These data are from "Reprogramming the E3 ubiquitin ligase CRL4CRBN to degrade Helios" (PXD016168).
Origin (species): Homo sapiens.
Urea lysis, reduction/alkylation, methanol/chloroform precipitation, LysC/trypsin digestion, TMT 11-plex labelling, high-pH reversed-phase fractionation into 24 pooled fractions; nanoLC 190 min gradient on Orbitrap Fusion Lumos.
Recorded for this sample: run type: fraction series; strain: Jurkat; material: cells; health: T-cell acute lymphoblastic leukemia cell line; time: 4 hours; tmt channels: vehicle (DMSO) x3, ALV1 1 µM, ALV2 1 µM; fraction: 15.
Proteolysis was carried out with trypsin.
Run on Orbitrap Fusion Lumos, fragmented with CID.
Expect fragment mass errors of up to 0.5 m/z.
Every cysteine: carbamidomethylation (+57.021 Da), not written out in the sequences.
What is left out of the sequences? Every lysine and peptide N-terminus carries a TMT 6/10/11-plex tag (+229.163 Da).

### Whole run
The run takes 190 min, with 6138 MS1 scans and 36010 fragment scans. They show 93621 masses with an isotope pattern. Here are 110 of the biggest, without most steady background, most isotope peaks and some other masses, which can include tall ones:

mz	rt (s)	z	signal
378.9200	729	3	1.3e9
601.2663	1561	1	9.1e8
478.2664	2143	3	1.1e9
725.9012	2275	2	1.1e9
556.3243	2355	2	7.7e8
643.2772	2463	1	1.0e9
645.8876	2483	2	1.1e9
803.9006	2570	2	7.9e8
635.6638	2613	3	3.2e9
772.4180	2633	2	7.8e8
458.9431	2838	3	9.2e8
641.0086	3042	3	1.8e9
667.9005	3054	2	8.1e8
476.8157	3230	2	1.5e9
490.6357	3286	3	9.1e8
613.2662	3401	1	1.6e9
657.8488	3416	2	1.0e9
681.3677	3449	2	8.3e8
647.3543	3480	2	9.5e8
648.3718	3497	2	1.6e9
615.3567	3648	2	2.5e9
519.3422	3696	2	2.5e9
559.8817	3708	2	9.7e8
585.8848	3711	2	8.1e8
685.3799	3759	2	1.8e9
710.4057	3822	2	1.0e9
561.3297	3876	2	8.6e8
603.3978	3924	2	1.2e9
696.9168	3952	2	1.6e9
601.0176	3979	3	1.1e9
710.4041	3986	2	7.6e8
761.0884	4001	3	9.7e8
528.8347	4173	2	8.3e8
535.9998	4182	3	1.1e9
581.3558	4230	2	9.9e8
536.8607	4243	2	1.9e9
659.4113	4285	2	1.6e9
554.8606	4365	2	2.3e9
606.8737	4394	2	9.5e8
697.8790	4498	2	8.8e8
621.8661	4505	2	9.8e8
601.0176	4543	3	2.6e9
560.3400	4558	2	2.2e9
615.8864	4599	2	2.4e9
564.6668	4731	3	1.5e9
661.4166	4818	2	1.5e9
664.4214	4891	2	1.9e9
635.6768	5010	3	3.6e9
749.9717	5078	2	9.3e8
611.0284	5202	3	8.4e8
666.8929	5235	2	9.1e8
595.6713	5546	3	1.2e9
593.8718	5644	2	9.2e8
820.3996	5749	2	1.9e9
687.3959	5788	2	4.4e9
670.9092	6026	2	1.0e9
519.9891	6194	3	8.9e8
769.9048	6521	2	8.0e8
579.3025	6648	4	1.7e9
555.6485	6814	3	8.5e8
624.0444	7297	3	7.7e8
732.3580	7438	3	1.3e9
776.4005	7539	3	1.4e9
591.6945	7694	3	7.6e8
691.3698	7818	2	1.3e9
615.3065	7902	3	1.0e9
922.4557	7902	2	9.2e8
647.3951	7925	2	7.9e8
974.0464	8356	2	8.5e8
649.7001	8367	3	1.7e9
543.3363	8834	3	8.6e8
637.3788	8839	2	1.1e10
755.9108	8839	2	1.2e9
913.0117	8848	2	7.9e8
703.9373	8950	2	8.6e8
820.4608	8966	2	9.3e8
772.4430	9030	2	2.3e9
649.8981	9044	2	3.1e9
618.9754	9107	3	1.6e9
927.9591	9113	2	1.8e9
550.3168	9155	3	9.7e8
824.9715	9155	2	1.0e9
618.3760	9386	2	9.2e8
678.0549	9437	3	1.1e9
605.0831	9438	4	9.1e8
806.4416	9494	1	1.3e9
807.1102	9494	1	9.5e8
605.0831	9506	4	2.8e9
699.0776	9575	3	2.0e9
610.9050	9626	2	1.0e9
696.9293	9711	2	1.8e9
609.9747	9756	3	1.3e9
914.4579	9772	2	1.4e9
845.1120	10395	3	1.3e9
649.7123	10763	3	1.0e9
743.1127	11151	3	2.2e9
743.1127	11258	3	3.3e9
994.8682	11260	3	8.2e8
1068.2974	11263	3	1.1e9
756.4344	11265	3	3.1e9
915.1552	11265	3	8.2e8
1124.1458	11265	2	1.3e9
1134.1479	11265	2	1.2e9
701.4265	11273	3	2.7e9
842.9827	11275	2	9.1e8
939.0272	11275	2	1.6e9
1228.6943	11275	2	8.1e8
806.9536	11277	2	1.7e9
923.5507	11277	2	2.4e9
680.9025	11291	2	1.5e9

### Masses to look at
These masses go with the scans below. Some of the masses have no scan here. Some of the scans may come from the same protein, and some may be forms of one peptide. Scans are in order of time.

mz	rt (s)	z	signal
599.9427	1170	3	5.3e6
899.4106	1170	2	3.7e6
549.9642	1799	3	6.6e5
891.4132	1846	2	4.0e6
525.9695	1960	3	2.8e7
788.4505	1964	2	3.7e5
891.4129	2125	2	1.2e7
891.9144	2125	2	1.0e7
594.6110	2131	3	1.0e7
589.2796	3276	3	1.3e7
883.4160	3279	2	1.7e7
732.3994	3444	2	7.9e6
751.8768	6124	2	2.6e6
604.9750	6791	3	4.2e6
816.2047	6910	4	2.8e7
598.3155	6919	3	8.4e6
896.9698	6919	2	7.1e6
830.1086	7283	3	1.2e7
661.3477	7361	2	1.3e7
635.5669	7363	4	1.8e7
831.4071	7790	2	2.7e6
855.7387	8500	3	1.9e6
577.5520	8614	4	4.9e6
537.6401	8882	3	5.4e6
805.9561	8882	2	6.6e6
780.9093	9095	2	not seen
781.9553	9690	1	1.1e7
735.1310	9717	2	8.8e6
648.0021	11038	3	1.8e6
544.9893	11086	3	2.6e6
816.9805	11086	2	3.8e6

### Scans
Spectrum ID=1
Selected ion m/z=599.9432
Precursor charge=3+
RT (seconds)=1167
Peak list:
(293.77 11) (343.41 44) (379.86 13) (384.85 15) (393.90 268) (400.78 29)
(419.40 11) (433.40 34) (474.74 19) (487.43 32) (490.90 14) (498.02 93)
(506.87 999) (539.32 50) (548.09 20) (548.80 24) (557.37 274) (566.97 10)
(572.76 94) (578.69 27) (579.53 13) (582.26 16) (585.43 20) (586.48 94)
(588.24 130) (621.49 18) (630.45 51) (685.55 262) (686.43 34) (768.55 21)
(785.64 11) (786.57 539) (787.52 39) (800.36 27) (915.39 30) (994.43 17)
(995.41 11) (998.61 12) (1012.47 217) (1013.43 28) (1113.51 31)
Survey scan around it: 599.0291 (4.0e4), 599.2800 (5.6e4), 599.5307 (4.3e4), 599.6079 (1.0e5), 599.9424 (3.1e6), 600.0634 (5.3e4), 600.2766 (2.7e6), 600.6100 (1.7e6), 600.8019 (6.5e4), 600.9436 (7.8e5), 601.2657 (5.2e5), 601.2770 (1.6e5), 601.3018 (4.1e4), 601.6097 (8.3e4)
Rank 1: QEVVTPDNM(ox)CM(ox)GR, confident, 99%
Source protein: Protein C-ets-1 (ETS1, P14921)
Peak assignments:
506.87  y8^2+
786.57  b5
393.90  b5^2+
685.55  b4
1012.47  y8
586.48  b3
498.02  y8-H2O^2+
630.45  b9^2+
539.32  y4
787.52  b5 isotope
433.40  b6-H2O^2+
487.43  b2
1113.51  y9
915.39  y7
400.78  y6^2+
1013.43  y8 isotope
800.36  y6
768.55  b5-H2O
998.61  b7

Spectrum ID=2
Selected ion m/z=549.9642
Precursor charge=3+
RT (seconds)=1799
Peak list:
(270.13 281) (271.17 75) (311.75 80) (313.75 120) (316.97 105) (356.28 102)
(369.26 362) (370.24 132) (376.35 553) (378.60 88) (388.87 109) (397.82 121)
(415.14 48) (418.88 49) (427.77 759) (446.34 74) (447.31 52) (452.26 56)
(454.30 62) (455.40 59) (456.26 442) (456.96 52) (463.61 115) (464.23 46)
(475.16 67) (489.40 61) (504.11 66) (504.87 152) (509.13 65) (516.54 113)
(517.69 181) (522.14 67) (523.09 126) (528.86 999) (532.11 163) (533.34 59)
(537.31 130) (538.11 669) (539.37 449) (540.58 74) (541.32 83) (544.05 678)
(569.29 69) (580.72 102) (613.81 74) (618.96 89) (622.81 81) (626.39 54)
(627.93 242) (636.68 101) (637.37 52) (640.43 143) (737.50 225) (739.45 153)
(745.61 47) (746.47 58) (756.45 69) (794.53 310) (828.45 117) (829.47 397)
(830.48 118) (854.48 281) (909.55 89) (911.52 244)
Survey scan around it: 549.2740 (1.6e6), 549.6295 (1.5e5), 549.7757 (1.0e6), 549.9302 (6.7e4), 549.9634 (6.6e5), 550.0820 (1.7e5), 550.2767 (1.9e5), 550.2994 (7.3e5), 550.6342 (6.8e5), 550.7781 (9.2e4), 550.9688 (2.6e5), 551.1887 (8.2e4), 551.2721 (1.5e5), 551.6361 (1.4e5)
Rank 1: SHDGLDGPTYK, confident, 99%
Source protein: Proteasome activator complex subunit 3 (PSME3, P61289)
Peak assignments:
427.77  b6^2+
544.05  parent-H2O^3+
376.35  y1
539.37  y2
456.26  b7^2+
369.26  y4^2+
794.53  y5
854.48  b6
911.52  b7
627.93  b10-H2O^2+
737.50  y4
739.45  b5
504.87  b8^2+
640.43  y3
397.82  y5^2+
313.75  b4^2+
909.55  y6
541.32  a3
446.34  y6-H2O^2+
569.29  b3
454.30  b2
626.39  b4

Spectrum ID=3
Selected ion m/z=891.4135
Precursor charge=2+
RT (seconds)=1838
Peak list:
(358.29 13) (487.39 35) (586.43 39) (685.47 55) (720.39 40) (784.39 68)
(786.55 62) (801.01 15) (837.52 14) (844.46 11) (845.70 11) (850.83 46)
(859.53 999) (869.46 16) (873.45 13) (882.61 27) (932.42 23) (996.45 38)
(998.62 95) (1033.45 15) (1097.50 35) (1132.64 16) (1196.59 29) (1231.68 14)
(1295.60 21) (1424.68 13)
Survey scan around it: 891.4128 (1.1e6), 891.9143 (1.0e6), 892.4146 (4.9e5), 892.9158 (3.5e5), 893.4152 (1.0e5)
Against scan 1, this peptide measures about 16.00 Da lighter. Recurring here: scan 1's b2, b3, b4, b5 and b7. Shifted by that mass: scan 1's y6 to 784.39, y8 to 996.45, y9 to 1097.50.
Rank 1: QEVVTPDNMCM(ox)GR, tentative, 50%; alternatively QEVVTPDNM(ox)CMGR, tentative, 50%
Localization is not certain.
Source protein: Protein C-ets-1 (ETS1, P14921)
Peak assignments for the leading candidate:
998.62  b7
784.39  y6
786.55  b5
685.47  b4
586.43  b3
996.45  y8
487.39  b2
1097.50  y9
1196.59  y10
882.61  parent-H2O^2+
1295.60  y11
1424.68  y12
358.29  b1

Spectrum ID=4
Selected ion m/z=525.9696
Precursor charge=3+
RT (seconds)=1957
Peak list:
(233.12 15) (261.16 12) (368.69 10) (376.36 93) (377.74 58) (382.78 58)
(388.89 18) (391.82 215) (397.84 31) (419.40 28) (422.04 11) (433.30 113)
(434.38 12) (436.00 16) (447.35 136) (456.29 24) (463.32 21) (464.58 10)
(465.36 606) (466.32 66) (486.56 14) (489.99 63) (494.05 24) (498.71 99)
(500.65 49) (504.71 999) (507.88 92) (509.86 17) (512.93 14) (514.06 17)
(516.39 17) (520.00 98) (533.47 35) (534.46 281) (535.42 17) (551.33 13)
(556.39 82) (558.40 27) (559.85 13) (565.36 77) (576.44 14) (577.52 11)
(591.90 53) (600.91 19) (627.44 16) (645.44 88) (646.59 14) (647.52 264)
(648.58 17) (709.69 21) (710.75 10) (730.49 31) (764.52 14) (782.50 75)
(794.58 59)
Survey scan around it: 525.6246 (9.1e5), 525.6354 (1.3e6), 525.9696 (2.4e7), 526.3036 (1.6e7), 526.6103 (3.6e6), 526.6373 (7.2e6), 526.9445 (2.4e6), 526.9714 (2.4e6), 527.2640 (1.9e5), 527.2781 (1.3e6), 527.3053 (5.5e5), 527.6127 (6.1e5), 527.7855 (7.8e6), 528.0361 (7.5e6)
Rank 1: QSLSHM(ox)LSAK, confident, 99%
Source protein: Coatomer subunit beta (COPB1, P53618)
Peak assignments:
465.36  b6^2+
534.46  y3
647.52  y4
391.82  b5^2+
447.35  y2
520.00  parent-H2O^3+
376.36  y1
645.44  b4
556.39  b8-H2O^2+
565.36  b8^2+
782.50  b5
794.58  y5
382.78  b5-H2O^2+
591.90  b9-H2O^2+
397.84  y5^2+
558.40  b3
456.29  b6-H2O^2+
648.58  y4 isotope
535.42  y3 isotope
646.59  b4 isotope

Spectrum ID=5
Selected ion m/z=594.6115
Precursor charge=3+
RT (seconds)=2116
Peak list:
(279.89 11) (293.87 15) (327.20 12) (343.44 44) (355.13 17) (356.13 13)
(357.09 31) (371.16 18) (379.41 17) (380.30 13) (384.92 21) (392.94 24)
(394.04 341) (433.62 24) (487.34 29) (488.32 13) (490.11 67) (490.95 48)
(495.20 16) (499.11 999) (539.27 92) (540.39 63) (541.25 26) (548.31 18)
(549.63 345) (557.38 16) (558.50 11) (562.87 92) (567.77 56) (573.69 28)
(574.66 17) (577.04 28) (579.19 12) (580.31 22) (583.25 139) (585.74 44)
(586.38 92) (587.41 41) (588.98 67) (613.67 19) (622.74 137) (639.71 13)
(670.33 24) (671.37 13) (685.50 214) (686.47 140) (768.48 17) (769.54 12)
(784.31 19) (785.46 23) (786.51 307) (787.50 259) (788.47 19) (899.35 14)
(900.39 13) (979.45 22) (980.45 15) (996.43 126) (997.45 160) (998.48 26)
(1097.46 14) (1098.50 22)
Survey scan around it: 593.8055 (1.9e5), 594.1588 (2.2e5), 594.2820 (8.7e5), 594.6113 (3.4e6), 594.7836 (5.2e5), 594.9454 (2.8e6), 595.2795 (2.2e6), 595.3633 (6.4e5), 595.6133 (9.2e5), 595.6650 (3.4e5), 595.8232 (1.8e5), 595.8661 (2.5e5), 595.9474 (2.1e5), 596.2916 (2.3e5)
Against scan 1, the neutral mass is about 16.00 Da lighter. Recurring here: that scan's b2, b3, b4, b5, b5^2+ and y4. Shifted by that mass, divided by the ion's charge: scan 1's b9^2+ to 622.74, y6 to 784.31, y6^2+ to 392.94, y7 to 899.35, y8 to 996.43.
Rank 1: QEVVTPDNMCM(ox)GR, fairly confident, 95%
Source protein: Protein C-ets-1 (ETS1, P14921)
Peak assignments:
499.11  y8^2+
549.63  y9^2+
394.04  b5^2+
786.51  b5
685.50  b4
622.74  b9^2+
996.43  y8
586.38  b3
539.27  y4
587.41  b3 isotope
487.34  b2
670.33  y5
392.94  y6^2+
979.45  y8-NH3
784.31  y6
980.45  y8-NH3 isotope
899.35  y7
1097.46  y9
671.37  y5 isotope
488.32  b2 isotope

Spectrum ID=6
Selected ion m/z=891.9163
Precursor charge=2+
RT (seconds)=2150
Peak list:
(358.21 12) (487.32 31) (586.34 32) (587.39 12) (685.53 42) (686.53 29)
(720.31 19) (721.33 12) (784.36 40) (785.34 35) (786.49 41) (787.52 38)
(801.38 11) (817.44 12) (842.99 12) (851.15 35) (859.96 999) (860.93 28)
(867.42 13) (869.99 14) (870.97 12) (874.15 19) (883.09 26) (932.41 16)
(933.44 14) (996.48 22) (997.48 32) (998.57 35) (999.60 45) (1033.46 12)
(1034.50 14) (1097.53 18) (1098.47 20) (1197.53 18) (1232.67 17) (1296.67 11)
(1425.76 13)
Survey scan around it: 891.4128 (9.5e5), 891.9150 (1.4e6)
Rank 1: QEVVTPDNM(ox)CMGR picked at isotope +1, tentative, 50%; alternatively QEVVTPDNMCM(ox)GR picked at isotope +1, tentative, 40%
Localization is not certain.
Source protein: Protein C-ets-1 (ETS1, P14921)
Peak assignments for the leading candidate:
685.53  b4
786.49  b5
784.36  y6
998.57  b7
586.34  b3
487.32  b2
996.48  y8
587.39  b3 isotope

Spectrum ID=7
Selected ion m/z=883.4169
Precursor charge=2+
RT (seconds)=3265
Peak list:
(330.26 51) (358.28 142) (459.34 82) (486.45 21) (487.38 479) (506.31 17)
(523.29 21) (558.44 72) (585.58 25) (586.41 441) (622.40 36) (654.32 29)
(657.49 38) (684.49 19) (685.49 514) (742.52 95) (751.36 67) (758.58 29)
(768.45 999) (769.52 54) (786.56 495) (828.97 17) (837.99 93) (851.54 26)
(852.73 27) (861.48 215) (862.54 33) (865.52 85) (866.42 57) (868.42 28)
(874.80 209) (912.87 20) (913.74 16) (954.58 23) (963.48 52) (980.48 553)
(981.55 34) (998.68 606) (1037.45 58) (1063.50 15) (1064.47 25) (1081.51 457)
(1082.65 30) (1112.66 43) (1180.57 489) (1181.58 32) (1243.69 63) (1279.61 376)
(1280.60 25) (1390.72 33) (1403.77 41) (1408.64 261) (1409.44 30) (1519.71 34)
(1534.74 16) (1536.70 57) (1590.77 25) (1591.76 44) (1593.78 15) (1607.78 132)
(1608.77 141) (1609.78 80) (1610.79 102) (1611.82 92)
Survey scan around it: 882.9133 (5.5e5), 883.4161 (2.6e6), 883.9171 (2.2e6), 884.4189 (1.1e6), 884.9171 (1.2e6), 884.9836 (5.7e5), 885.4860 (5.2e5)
Against scan 5, the neutral mass is about 15.99 Da lighter. Recurring here: that scan's b2, b3, b4 and b5. Moved by the same mass: that scan's y4 to 523.29, y5 to 654.32, y6 to 768.45, y8 to 980.48, y9 to 1081.51.
Rank 1: QEVVTPDNMCMGR, confident, 99%
Source protein: Protein C-ets-1 (ETS1, P14921)
Peak assignments:
768.45  y6
998.68  b7
980.48  y8
685.49  b4
786.56  b5
1180.57  y10
487.38  b2
1081.51  y9
586.41  b3
1279.61  y11
1408.64  y12
874.80  parent-H2O^2+
358.28  b1
865.52  b6-H2O
459.34  a2
558.44  a3
751.36  y6-NH3
1243.69  b9
963.48  y8-NH3
330.26  a1
1591.76  b12
1112.66  b8
1403.77  b10
657.49  a4
1390.72  y12-H2O
1181.58  y10 isotope
1082.65  y9 isotope
654.32  y5
758.58  a5
1064.47  y9-NH3
1280.60  y11 isotope
523.29  y4
506.31  y4-NH3
1534.74  b11
1063.50  y9-H2O

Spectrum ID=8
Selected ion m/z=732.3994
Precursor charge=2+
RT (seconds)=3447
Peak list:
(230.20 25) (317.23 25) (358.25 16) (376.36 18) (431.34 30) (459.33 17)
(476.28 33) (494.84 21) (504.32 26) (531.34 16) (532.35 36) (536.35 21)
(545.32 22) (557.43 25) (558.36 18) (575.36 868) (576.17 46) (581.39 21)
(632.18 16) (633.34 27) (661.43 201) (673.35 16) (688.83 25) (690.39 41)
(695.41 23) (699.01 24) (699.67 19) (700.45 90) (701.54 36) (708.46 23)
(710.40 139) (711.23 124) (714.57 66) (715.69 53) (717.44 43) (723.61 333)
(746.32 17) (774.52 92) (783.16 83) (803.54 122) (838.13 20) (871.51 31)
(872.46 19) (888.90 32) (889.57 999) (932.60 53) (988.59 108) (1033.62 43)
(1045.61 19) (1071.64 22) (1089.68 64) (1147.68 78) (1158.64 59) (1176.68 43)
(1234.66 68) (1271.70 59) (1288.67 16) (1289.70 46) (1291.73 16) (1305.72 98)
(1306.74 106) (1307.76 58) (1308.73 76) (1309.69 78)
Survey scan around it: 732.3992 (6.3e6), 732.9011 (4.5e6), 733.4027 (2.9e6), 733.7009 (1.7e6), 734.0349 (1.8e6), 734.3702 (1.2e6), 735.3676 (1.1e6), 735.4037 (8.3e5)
Rank 1: SNTEIDVTSLR, confident, 99%
Source protein: S-adenosylhomocysteine hydrolase-like protein 1 (AHCYL1, O43865)
Peak assignments:
889.57  b6
575.36  y5
723.61  parent-H2O^2+
661.43  b4
803.54  y7
988.59  b7
774.52  b5
1147.68  y10
1089.68  b8
1271.70  b10-H2O
1158.64  b9-H2O
932.60  y8
576.17  y5 isotope
1289.70  b10
1033.62  y9
1176.68  b9
690.39  y6
532.35  b3
476.28  y4
871.51  b6-H2O
431.34  b2
633.34  a4
504.32  a3
557.43  y5-H2O
317.23  b1
1071.64  b8-H2O

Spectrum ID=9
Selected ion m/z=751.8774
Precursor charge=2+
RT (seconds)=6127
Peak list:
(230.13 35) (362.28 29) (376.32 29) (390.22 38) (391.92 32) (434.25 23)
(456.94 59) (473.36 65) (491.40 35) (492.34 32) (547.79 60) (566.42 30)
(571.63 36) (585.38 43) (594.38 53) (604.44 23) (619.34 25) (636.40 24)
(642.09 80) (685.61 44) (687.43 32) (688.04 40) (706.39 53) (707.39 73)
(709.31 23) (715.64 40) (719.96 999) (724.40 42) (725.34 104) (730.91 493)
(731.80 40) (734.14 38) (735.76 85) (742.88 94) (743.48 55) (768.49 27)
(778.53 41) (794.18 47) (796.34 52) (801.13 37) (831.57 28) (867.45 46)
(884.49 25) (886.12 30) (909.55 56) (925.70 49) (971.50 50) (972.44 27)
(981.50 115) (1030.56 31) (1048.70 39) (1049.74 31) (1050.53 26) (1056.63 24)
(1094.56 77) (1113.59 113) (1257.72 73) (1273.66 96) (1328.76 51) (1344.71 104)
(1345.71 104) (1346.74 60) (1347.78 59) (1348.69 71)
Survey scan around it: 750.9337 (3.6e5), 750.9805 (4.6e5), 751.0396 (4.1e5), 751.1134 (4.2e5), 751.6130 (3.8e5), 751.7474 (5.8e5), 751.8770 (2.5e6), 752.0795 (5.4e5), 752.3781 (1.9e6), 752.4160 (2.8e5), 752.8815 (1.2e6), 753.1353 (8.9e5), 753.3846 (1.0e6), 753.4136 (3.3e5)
Rank 1: CGFMAANLYAR, confident, 99%
Source protein: Coatomer subunit beta (COPB1, P53618)
Peak assignments:
981.50  b7
1113.59  y10
725.34  b4
742.88  parent-H2O^2+
1094.56  b8
1257.72  b9
909.55  y8
594.38  b3
796.34  b5
1328.76  b10
867.45  b6
390.22  b1
566.42  a3
362.28  a1
619.34  y5-NH3
636.40  y5
1056.63  y9

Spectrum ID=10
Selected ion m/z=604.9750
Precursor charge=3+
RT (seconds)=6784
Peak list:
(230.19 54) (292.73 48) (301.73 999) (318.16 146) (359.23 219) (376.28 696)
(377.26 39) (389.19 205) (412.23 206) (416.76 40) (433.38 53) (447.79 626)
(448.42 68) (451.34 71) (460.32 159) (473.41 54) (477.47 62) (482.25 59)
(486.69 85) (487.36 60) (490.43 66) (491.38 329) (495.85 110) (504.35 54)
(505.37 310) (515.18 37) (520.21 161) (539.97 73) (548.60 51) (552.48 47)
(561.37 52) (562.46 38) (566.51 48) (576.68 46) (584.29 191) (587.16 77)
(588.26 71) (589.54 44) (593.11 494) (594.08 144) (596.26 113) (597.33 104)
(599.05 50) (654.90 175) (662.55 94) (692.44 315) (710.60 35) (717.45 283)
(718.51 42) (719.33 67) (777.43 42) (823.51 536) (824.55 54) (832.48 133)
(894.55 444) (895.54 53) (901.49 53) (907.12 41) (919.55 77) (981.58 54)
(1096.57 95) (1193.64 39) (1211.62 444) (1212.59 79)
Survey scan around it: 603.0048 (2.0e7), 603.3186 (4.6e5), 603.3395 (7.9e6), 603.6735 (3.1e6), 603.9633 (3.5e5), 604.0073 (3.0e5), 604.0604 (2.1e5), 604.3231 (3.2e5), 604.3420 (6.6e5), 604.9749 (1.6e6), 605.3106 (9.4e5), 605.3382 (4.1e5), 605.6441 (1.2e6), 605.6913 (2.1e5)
Rank 1: DFSLMASDDPEK, confident, 99%
Source protein: Arf-GAP with coiled-coil, ANK repeat and PH domain-containing protein 1 (ACAP1, Q15027)
Peak assignments:
301.73  y3^2+
376.28  y1
447.79  b6^2+
823.51  b5
1211.62  b9
894.55  b6
491.38  b7^2+
692.44  b4
505.37  y2
717.45  y4
359.23  y4^2+ or y1-NH3
412.23  b5^2+
654.90  b10^2+
460.32  y6^2+
832.48  y5
495.85  y7^2+
1096.57  b8
1212.59  b9 isotope
919.55  y6
719.33  b11^2+
482.25  b7-H2O^2+
981.58  b7
824.55  b5 isotope
895.54  b6 isotope
901.49  y6-H2O
718.51  y4 isotope
416.76  y5^2+
377.26  y1 isotope
1193.64  b9-H2O

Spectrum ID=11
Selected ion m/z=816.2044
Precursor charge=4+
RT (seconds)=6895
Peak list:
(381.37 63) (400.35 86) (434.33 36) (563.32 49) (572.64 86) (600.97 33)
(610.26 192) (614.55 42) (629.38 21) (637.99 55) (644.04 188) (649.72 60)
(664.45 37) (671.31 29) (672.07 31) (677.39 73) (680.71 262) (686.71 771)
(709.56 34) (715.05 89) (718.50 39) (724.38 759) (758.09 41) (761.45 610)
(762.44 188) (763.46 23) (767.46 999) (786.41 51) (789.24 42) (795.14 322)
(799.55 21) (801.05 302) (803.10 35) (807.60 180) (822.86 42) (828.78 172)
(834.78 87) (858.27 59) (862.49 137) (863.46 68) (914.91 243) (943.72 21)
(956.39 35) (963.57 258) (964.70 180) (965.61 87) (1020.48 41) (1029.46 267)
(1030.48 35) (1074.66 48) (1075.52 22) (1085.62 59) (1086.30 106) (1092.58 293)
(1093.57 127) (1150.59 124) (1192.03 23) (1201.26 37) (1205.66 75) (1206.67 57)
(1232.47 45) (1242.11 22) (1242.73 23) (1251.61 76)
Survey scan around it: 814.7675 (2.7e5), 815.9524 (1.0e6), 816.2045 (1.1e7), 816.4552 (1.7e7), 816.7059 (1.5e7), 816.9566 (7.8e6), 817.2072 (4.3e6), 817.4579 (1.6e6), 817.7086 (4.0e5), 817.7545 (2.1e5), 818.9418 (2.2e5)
Rank 1: KPDAKPENFITQIETTPTETASR, confident, 99%
Source protein: Kinetochore-associated protein NSL1 homolog (NSL1, Q96IY1)
Peak assignments:
767.46  b14^3+
686.71  b12^3+
724.38  b13^3+
761.45  y7
801.05  b15^3+
1092.58  y10
1029.46  b12^2+
963.57  y9
914.91  b10^2+
644.04  b11^3+
762.44  y7 isotope
964.70  y9 isotope
862.49  y8
1093.57  y10 isotope
1150.59  b14^2+
834.78  b16^3+
400.35  b3^2+
1205.66  y11
863.46  y8 isotope
1085.62  b13^2+
1206.67  y11 isotope
563.32  y5
1232.47  y20^2+
614.55  b5^2+
664.45  y6
434.33  y4
799.55  b3

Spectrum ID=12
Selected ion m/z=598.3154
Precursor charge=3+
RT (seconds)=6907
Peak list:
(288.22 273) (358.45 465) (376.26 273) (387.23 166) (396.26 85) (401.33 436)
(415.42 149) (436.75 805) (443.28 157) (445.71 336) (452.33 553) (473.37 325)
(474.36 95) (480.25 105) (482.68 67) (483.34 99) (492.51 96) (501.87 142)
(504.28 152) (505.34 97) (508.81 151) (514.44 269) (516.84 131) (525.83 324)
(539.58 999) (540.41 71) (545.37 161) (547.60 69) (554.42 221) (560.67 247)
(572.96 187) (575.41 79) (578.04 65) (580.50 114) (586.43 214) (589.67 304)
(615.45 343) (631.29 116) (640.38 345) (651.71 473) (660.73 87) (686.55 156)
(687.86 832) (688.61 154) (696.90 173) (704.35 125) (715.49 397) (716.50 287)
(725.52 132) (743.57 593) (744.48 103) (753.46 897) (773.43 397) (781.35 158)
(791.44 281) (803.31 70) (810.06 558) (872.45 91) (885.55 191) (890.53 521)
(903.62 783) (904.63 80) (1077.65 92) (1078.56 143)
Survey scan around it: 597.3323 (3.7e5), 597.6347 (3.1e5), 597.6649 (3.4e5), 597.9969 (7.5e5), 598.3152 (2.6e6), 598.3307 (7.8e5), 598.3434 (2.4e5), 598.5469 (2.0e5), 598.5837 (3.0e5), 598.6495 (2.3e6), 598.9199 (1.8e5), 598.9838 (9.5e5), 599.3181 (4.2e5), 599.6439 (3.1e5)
Rank 1: DTEESVCGATLLLR, confident, 99%
Source protein: Zinc finger ZZ-type and EF-hand domain-containing protein 1 (ZZEF1, O43149)
Peak assignments:
753.46  b12^2+
687.86  b11-H2O^2+
903.62  y8
743.57  y7
810.06  b13^2+
452.33  y8^2+
890.53  b6
401.33  y3
773.43  b5-H2O
640.38  b10^2+
615.45  y5
525.83  b7^2+
589.67  b9^2+
791.44  b5
288.22  y2
514.44  y4
554.42  b8^2+
885.55  y8-H2O
696.90  b11^2+
545.37  y10^2+ or b8-H2O^2+
686.55  y6
501.87  y9^2+
516.84  b7-H2O^2+
704.35  b4
744.48  y7 isotope
872.45  b6-H2O
904.63  y8 isotope
575.41  b3

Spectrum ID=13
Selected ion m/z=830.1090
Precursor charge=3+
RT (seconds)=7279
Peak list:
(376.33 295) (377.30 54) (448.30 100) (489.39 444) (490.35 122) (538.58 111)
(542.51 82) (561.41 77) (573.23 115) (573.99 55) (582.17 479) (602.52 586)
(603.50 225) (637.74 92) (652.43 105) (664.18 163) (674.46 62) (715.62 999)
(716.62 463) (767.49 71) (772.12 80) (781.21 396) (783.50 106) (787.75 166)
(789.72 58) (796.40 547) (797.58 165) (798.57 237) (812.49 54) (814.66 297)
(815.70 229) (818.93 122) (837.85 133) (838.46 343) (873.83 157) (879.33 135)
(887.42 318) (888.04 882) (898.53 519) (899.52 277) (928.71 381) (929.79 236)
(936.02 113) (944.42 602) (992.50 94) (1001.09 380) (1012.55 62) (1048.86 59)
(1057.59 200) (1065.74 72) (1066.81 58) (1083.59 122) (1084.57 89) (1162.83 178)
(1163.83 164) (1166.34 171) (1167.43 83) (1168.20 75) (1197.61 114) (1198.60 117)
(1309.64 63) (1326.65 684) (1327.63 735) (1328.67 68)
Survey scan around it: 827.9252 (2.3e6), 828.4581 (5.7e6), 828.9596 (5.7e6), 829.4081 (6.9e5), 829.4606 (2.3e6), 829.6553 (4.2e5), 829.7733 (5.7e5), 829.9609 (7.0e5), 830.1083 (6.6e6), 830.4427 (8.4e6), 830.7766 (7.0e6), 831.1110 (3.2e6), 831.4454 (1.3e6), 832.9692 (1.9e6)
Rank 1: CVYMDNANEPHNVIILK, confident, 99%
Source protein: Zinc finger ZZ-type and EF-hand domain-containing protein 1 (ZZEF1, O43149)
Peak assignments:
715.62  y4
1326.65  b9
944.42  b14^2+
602.52  y3
796.40  y12^2+
898.53  b5
582.17  y8^2+
716.62  y4 isotope
489.39  y2 or b2
781.21  b11^2+
928.71  y6
887.42  b13^2+
814.66  y5
376.33  y1
899.52  b5 isotope
929.79  y6 isotope
603.50  y3 isotope
1162.83  y8
1163.83  y8 isotope
664.18  b9^2+
837.85  b12^2+
1083.59  b7
1197.61  b8
783.50  b4
652.43  b3
1084.57  b7 isotope
542.51  b7^2+
772.12  b11-H2O^2+
1065.74  y7
1309.64  b9-NH3
1012.55  b6
1066.81  y7 isotope
377.30  y1 isotope

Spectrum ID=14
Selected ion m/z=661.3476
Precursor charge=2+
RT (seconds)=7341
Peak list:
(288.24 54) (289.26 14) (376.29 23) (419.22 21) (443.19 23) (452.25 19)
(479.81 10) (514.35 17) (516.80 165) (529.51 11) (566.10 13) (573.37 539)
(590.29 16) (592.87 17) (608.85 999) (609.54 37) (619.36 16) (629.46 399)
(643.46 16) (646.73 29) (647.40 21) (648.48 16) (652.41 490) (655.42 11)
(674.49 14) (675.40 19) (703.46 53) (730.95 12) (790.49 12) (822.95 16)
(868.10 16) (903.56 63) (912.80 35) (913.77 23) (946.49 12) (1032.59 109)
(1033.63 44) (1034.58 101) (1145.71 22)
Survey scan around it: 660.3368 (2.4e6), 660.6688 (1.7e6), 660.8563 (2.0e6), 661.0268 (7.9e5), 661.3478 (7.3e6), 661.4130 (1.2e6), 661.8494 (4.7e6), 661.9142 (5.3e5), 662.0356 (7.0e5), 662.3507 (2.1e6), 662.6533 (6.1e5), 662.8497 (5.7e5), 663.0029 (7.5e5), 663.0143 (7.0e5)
Rank 1: CEAISIEIAS, fairly confident, 95%
Source protein: Heat shock 70 kDa protein 14 (HSPA14, Q0VDF9)
Peak assignments:
652.41  parent-H2O^2+
1032.59  b7
903.56  b6
703.46  b4
1033.63  b7 isotope
1145.71  b8
419.22  y4
790.49  b5

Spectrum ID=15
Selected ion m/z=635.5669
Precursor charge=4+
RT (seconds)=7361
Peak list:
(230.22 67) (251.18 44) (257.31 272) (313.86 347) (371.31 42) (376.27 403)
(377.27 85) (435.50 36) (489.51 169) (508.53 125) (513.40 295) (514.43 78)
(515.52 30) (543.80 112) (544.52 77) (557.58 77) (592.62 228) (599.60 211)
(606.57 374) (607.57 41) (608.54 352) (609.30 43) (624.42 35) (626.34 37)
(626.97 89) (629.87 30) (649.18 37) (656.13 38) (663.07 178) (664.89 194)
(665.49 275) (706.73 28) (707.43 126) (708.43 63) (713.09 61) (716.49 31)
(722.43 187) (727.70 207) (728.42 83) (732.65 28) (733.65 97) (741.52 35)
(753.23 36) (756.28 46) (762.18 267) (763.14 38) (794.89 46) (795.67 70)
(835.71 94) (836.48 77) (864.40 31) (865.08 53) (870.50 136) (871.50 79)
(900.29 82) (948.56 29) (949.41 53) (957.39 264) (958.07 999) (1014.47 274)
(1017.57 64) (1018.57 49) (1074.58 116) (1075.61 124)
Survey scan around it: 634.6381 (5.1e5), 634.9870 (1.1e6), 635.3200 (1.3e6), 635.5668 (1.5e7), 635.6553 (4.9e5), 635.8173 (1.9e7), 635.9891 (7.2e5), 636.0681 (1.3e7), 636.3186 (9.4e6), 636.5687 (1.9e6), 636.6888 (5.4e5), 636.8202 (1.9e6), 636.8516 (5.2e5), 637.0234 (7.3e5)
Rank 1: DFTNYFGHLEGCGADLHK, confident, 99%
Source protein: Zinc finger ZZ-type and EF-hand domain-containing protein 1 (ZZEF1, O43149)
Peak assignments:
376.27  y1
606.57  b8^2+
608.54  y9^2+
313.86  y3^2+
513.40  y2
257.31  y2^2+
762.18  y12^2+
957.39  b15^2+
599.60  y9-H2O^2+
727.70  b10^2+
664.89  y10^2+
722.43  b17^3+
663.07  b9^2+
489.51  y11^3+
870.50  b5
707.43  b4
508.53  y12^3+
1074.58  b7
543.80  y8^2+
733.65  y11^2+
835.71  y13^2+
377.27  y1 isotope
900.29  b14^2+
871.50  b5 isotope
514.43  y2 isotope
1017.57  b6
708.43  b4 isotope
1018.57  b6 isotope
371.31  y4^2+
741.52  y4
864.40  b13^2+

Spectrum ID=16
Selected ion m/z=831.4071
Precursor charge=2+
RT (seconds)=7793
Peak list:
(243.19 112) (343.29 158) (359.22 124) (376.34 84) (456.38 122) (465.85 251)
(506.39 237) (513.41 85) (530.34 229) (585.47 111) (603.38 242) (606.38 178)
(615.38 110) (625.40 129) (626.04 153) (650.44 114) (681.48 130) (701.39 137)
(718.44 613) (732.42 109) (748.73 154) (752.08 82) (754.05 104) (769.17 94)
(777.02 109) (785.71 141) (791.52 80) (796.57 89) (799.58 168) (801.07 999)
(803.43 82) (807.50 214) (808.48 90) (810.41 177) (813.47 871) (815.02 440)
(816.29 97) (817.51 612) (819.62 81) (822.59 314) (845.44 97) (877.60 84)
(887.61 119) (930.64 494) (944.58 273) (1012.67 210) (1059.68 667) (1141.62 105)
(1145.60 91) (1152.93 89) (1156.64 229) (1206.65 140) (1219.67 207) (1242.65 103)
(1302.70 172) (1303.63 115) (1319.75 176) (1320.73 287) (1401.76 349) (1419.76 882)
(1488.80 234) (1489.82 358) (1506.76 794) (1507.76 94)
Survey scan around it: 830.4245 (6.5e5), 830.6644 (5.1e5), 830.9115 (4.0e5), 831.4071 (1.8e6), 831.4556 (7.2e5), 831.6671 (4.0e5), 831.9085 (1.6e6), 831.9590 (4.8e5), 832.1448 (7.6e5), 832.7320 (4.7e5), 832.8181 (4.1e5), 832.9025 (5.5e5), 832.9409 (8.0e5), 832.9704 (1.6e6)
Rank 1: EFPDVLECTVSH, confident, 99%
Source protein: Glutamate--cysteine ligase regulatory subunit (GCLM, P48507)
Peak assignments:
1419.76  b10
1506.76  b11
1059.68  b7 or y9
718.44  b4
817.51  b5
930.64  b6
1401.76  b10-H2O
822.59  parent-H2O^2+
1320.73  b9
944.58  y8
603.38  y5 or b3
506.39  b2
1488.80  b11-H2O
1156.64  y10
530.34  y9^2+
1219.67  b8
1302.70  b9-H2O
799.58  b5-H2O
359.22  b1
243.19  y2
585.47  b3-H2O
732.42  y6
845.44  y7
1507.76  b11 isotope

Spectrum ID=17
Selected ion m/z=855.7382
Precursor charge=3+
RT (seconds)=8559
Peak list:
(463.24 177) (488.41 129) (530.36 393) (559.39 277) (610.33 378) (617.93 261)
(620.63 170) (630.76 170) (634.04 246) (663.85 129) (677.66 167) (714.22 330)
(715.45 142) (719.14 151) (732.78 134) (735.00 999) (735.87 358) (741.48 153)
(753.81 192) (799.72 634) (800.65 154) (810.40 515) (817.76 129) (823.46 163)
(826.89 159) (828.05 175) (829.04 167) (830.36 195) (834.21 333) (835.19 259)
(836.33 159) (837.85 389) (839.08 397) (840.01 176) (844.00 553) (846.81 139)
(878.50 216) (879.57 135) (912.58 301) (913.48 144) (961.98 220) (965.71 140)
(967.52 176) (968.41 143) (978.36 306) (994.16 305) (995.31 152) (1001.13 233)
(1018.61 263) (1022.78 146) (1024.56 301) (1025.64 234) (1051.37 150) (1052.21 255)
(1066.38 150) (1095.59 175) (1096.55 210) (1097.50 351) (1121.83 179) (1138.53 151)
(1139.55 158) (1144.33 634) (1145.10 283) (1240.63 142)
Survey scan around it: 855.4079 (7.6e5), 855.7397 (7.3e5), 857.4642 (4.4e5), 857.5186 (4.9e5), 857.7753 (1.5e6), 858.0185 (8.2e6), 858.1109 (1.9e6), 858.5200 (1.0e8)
Rank 1: no confident match

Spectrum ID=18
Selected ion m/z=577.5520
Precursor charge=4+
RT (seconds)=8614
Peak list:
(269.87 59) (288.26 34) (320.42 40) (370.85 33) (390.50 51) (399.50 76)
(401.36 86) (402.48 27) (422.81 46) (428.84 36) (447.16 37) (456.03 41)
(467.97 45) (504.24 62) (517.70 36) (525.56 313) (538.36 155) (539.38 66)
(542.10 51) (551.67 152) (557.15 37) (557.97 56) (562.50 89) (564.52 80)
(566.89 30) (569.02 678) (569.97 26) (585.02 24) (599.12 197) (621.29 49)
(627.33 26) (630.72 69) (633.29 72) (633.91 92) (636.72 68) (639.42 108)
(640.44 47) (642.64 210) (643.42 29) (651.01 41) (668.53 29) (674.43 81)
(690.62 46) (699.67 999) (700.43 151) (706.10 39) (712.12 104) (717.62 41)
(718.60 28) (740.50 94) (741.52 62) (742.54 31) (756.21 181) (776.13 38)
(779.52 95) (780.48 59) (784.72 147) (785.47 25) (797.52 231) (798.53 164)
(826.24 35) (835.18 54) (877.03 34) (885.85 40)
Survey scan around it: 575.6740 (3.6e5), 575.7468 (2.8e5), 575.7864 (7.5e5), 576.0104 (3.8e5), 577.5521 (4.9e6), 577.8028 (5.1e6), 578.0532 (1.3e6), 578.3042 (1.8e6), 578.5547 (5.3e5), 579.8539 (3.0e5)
Rank 1: unassigned

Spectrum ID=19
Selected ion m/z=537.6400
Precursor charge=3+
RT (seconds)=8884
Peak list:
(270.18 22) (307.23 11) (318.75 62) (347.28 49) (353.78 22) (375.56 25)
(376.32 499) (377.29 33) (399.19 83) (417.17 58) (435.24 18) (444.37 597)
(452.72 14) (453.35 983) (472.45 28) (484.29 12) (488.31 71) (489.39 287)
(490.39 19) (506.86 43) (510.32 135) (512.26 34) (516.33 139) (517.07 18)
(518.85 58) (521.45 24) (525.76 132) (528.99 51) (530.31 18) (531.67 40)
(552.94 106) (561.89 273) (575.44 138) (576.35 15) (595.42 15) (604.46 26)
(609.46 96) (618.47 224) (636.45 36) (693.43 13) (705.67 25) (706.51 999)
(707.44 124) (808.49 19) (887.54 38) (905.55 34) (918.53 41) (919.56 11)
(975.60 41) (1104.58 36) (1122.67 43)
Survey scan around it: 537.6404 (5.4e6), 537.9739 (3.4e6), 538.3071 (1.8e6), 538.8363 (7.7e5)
Rank 1: VFVMPN(deam)GM(ox)LK, confident, 99%
Source protein: Proteasome activator complex subunit 3 (PSME3, P61289)
Peak assignments:
706.51  b4
453.35  y6^2+
376.32  y1
489.39  y2
561.89  b8^2+
618.47  y3-H2O or b9^2+
575.44  b3
707.44  b4 isotope
552.94  b8-H2O^2+
609.46  b9-H2O^2+
488.31  b7^2+
318.75  y3^2+
518.85  y7^2+
347.28  y4^2+
1122.67  b8
918.53  b6
975.60  b7
1104.58  b8-H2O
636.45  y3
905.55  y6
377.29  y1 isotope
472.45  y2-NH3
808.49  y5
490.39  y2 isotope
576.35  b3 isotope
693.43  y4
919.56  b6 isotope

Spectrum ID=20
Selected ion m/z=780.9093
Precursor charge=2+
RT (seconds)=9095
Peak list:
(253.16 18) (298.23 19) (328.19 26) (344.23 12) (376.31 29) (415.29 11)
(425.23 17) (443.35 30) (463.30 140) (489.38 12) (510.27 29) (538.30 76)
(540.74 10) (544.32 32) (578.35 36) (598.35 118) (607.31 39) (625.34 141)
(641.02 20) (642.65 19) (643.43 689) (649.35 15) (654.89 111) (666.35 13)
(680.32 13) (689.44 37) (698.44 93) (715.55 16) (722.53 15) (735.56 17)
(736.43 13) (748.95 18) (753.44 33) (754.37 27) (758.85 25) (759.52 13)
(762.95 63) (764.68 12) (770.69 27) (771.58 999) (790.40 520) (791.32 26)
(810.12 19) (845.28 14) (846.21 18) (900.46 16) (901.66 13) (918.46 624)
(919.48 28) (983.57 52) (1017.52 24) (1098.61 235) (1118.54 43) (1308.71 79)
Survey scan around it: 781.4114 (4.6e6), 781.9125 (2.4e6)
Rank 1: NVTVQPDDPISF, confident, 99%
Source protein: Coatomer subunit beta (COPB1, P53618)
Peak assignments:
771.58  b5
643.43  b4
918.46  y8
790.40  y7
1098.61  b8
625.34  b4-H2O
463.30  y4
1308.71  b10
983.57  b7
1118.54  y10
578.35  y5
753.44  b5-H2O
544.32  b3
443.35  b2
919.48  y8 isotope
791.32  y7 isotope
1017.52  y9
253.16  y2

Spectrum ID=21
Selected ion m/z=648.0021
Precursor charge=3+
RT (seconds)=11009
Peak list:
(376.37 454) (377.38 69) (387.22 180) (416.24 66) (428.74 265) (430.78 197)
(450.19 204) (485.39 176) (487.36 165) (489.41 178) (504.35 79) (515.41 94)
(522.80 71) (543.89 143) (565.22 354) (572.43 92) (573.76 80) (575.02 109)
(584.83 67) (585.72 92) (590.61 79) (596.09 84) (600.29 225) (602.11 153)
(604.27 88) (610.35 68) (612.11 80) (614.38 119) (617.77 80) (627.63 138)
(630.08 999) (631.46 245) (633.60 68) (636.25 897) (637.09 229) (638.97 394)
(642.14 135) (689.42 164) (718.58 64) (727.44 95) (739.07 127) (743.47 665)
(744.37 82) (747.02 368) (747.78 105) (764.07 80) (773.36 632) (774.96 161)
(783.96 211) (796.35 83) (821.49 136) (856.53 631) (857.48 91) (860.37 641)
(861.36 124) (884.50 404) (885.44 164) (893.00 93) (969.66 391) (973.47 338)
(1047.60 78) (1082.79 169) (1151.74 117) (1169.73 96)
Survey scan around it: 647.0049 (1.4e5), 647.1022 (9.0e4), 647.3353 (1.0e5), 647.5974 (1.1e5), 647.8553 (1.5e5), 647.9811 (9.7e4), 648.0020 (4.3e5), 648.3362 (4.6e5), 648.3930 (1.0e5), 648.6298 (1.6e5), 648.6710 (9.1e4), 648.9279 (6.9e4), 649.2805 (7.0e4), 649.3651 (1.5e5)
Rank 1: ADVVELLLSHADCDR, confident, 99%
Source protein: Protein fem-1 homolog B (FEM1B, Q9UK73)
Peak assignments:
636.25  y5
743.47  b5
860.37  y7
773.36  y6
856.53  b6
884.50  b14^2+
969.66  b7
747.02  b12^2+
565.22  y4
973.47  y8
637.09  y5 isotope
600.29  y10^2+
450.19  y3
430.78  y7^2+
387.22  y6^2+
485.39  b7^2+
1082.79  b8
487.36  a3 or y8^2+
689.42  b11^2+
543.89  y9^2+
821.49  y14^2+
642.14  parent-H2O^3+
861.36  y7 isotope
614.38  b4
1151.74  b9-H2O
1169.73  b9
515.41  b3
585.72  b9^2+
857.48  b6 isotope
744.37  b5 isotope
764.07  y13^2+
416.24  b2

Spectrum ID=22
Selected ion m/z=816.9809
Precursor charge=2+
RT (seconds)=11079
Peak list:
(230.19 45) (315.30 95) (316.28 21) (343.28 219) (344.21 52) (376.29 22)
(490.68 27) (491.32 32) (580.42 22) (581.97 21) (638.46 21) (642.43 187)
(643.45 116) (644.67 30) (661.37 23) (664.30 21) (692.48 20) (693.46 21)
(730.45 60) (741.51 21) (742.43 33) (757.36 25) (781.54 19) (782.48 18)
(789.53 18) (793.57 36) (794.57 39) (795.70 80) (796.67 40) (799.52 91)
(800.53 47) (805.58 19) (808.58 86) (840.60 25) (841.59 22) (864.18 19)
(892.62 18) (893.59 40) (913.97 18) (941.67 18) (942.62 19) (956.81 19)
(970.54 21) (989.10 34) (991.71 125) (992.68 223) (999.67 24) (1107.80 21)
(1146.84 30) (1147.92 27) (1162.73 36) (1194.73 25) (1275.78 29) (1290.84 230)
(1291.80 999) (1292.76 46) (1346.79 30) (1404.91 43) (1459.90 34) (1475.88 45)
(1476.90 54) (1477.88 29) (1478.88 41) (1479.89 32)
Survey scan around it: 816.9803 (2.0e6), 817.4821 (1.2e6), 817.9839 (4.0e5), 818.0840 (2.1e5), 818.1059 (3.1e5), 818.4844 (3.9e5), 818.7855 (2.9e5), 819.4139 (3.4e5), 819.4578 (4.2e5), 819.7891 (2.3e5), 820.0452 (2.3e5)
Rank 1: LPSDVVTGYLALR, fairly confident, 90%
Source protein: INO80 complex subunit C (INO80C, Q6PI98)
Peak assignments:
1290.84  y12
343.28  b1
642.43  b4
991.71  y9
315.30  a1
793.57  y7
840.60  b6
741.51  b5
692.48  y6
892.62  y8
941.67  b7

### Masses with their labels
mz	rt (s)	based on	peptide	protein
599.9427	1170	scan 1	QEVVTPDNM(ox)CM(ox)GR	ETS1
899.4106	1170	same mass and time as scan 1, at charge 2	QEVVTPDNM(ox)CM(ox)GR	ETS1
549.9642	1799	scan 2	SHDGLDGPTYK	PSME3
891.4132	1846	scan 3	QEVVTPDNMCM(ox)GR (site uncertain)	ETS1
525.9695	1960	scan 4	QSLSHM(ox)LSAK	COPB1
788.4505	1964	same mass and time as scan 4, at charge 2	QSLSHM(ox)LSAK	COPB1
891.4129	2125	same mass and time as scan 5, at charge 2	QEVVTPDNMCM(ox)GR	ETS1
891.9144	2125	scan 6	QEVVTPDNM(ox)CMGR picked at isotope +1 (site uncertain)	ETS1
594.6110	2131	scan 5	QEVVTPDNMCM(ox)GR	ETS1
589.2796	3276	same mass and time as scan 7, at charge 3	QEVVTPDNMCMGR	ETS1
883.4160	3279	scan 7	QEVVTPDNMCMGR	ETS1
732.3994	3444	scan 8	SNTEIDVTSLR	AHCYL1
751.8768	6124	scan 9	CGFMAANLYAR	COPB1
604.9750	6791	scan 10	DFSLMASDDPEK	ACAP1
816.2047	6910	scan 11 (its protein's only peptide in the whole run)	KPDAKPENFITQIETTPTETASR	NSL1 (rests on one peptide)
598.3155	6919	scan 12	DTEESVCGATLLLR	ZZEF1
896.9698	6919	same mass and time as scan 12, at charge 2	DTEESVCGATLLLR	ZZEF1
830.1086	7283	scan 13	CVYMDNANEPHNVIILK	ZZEF1
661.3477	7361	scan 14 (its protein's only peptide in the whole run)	CEAISIEIAS	HSPA14 (rests on one peptide)
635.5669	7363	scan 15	DFTNYFGHLEGCGADLHK	ZZEF1
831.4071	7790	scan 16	EFPDVLECTVSH	GCLM
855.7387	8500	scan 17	unassigned	-
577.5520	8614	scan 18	unassigned	-
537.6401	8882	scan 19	VFVMPN(deam)GM(ox)LK	PSME3
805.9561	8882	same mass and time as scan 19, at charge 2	VFVMPN(deam)GM(ox)LK	PSME3
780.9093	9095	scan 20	NVTVQPDDPISF	COPB1
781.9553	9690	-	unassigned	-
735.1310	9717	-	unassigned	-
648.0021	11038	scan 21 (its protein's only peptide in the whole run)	ADVVELLLSHADCDR	FEM1B (rests on one peptide)
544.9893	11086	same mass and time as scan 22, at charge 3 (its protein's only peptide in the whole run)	LPSDVVTGYLALR	INO80C (rests on one peptide)
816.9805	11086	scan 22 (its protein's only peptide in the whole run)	LPSDVVTGYLALR	INO80C (rests on one peptide)

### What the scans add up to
- Scans 2 and 19: 2 peptides of Proteasome activator complex subunit 3 (PSME3, P61289). These scans cover residues 75-85 and 101-110 of its 254 residues.
- Scans 4, 9 and 20: 3 peptides of Coatomer subunit beta (COPB1, P53618). These scans cover residues 637-646, 662-673 and 888-898 of its 953 residues.
- Scans 12, 13 and 15: 3 peptides of Zinc finger ZZ-type and EF-hand domain-containing protein 1 (ZZEF1, O43149). These scans cover residues 722-735, 1625-1642 and 2261-2277 of its 2961 residues.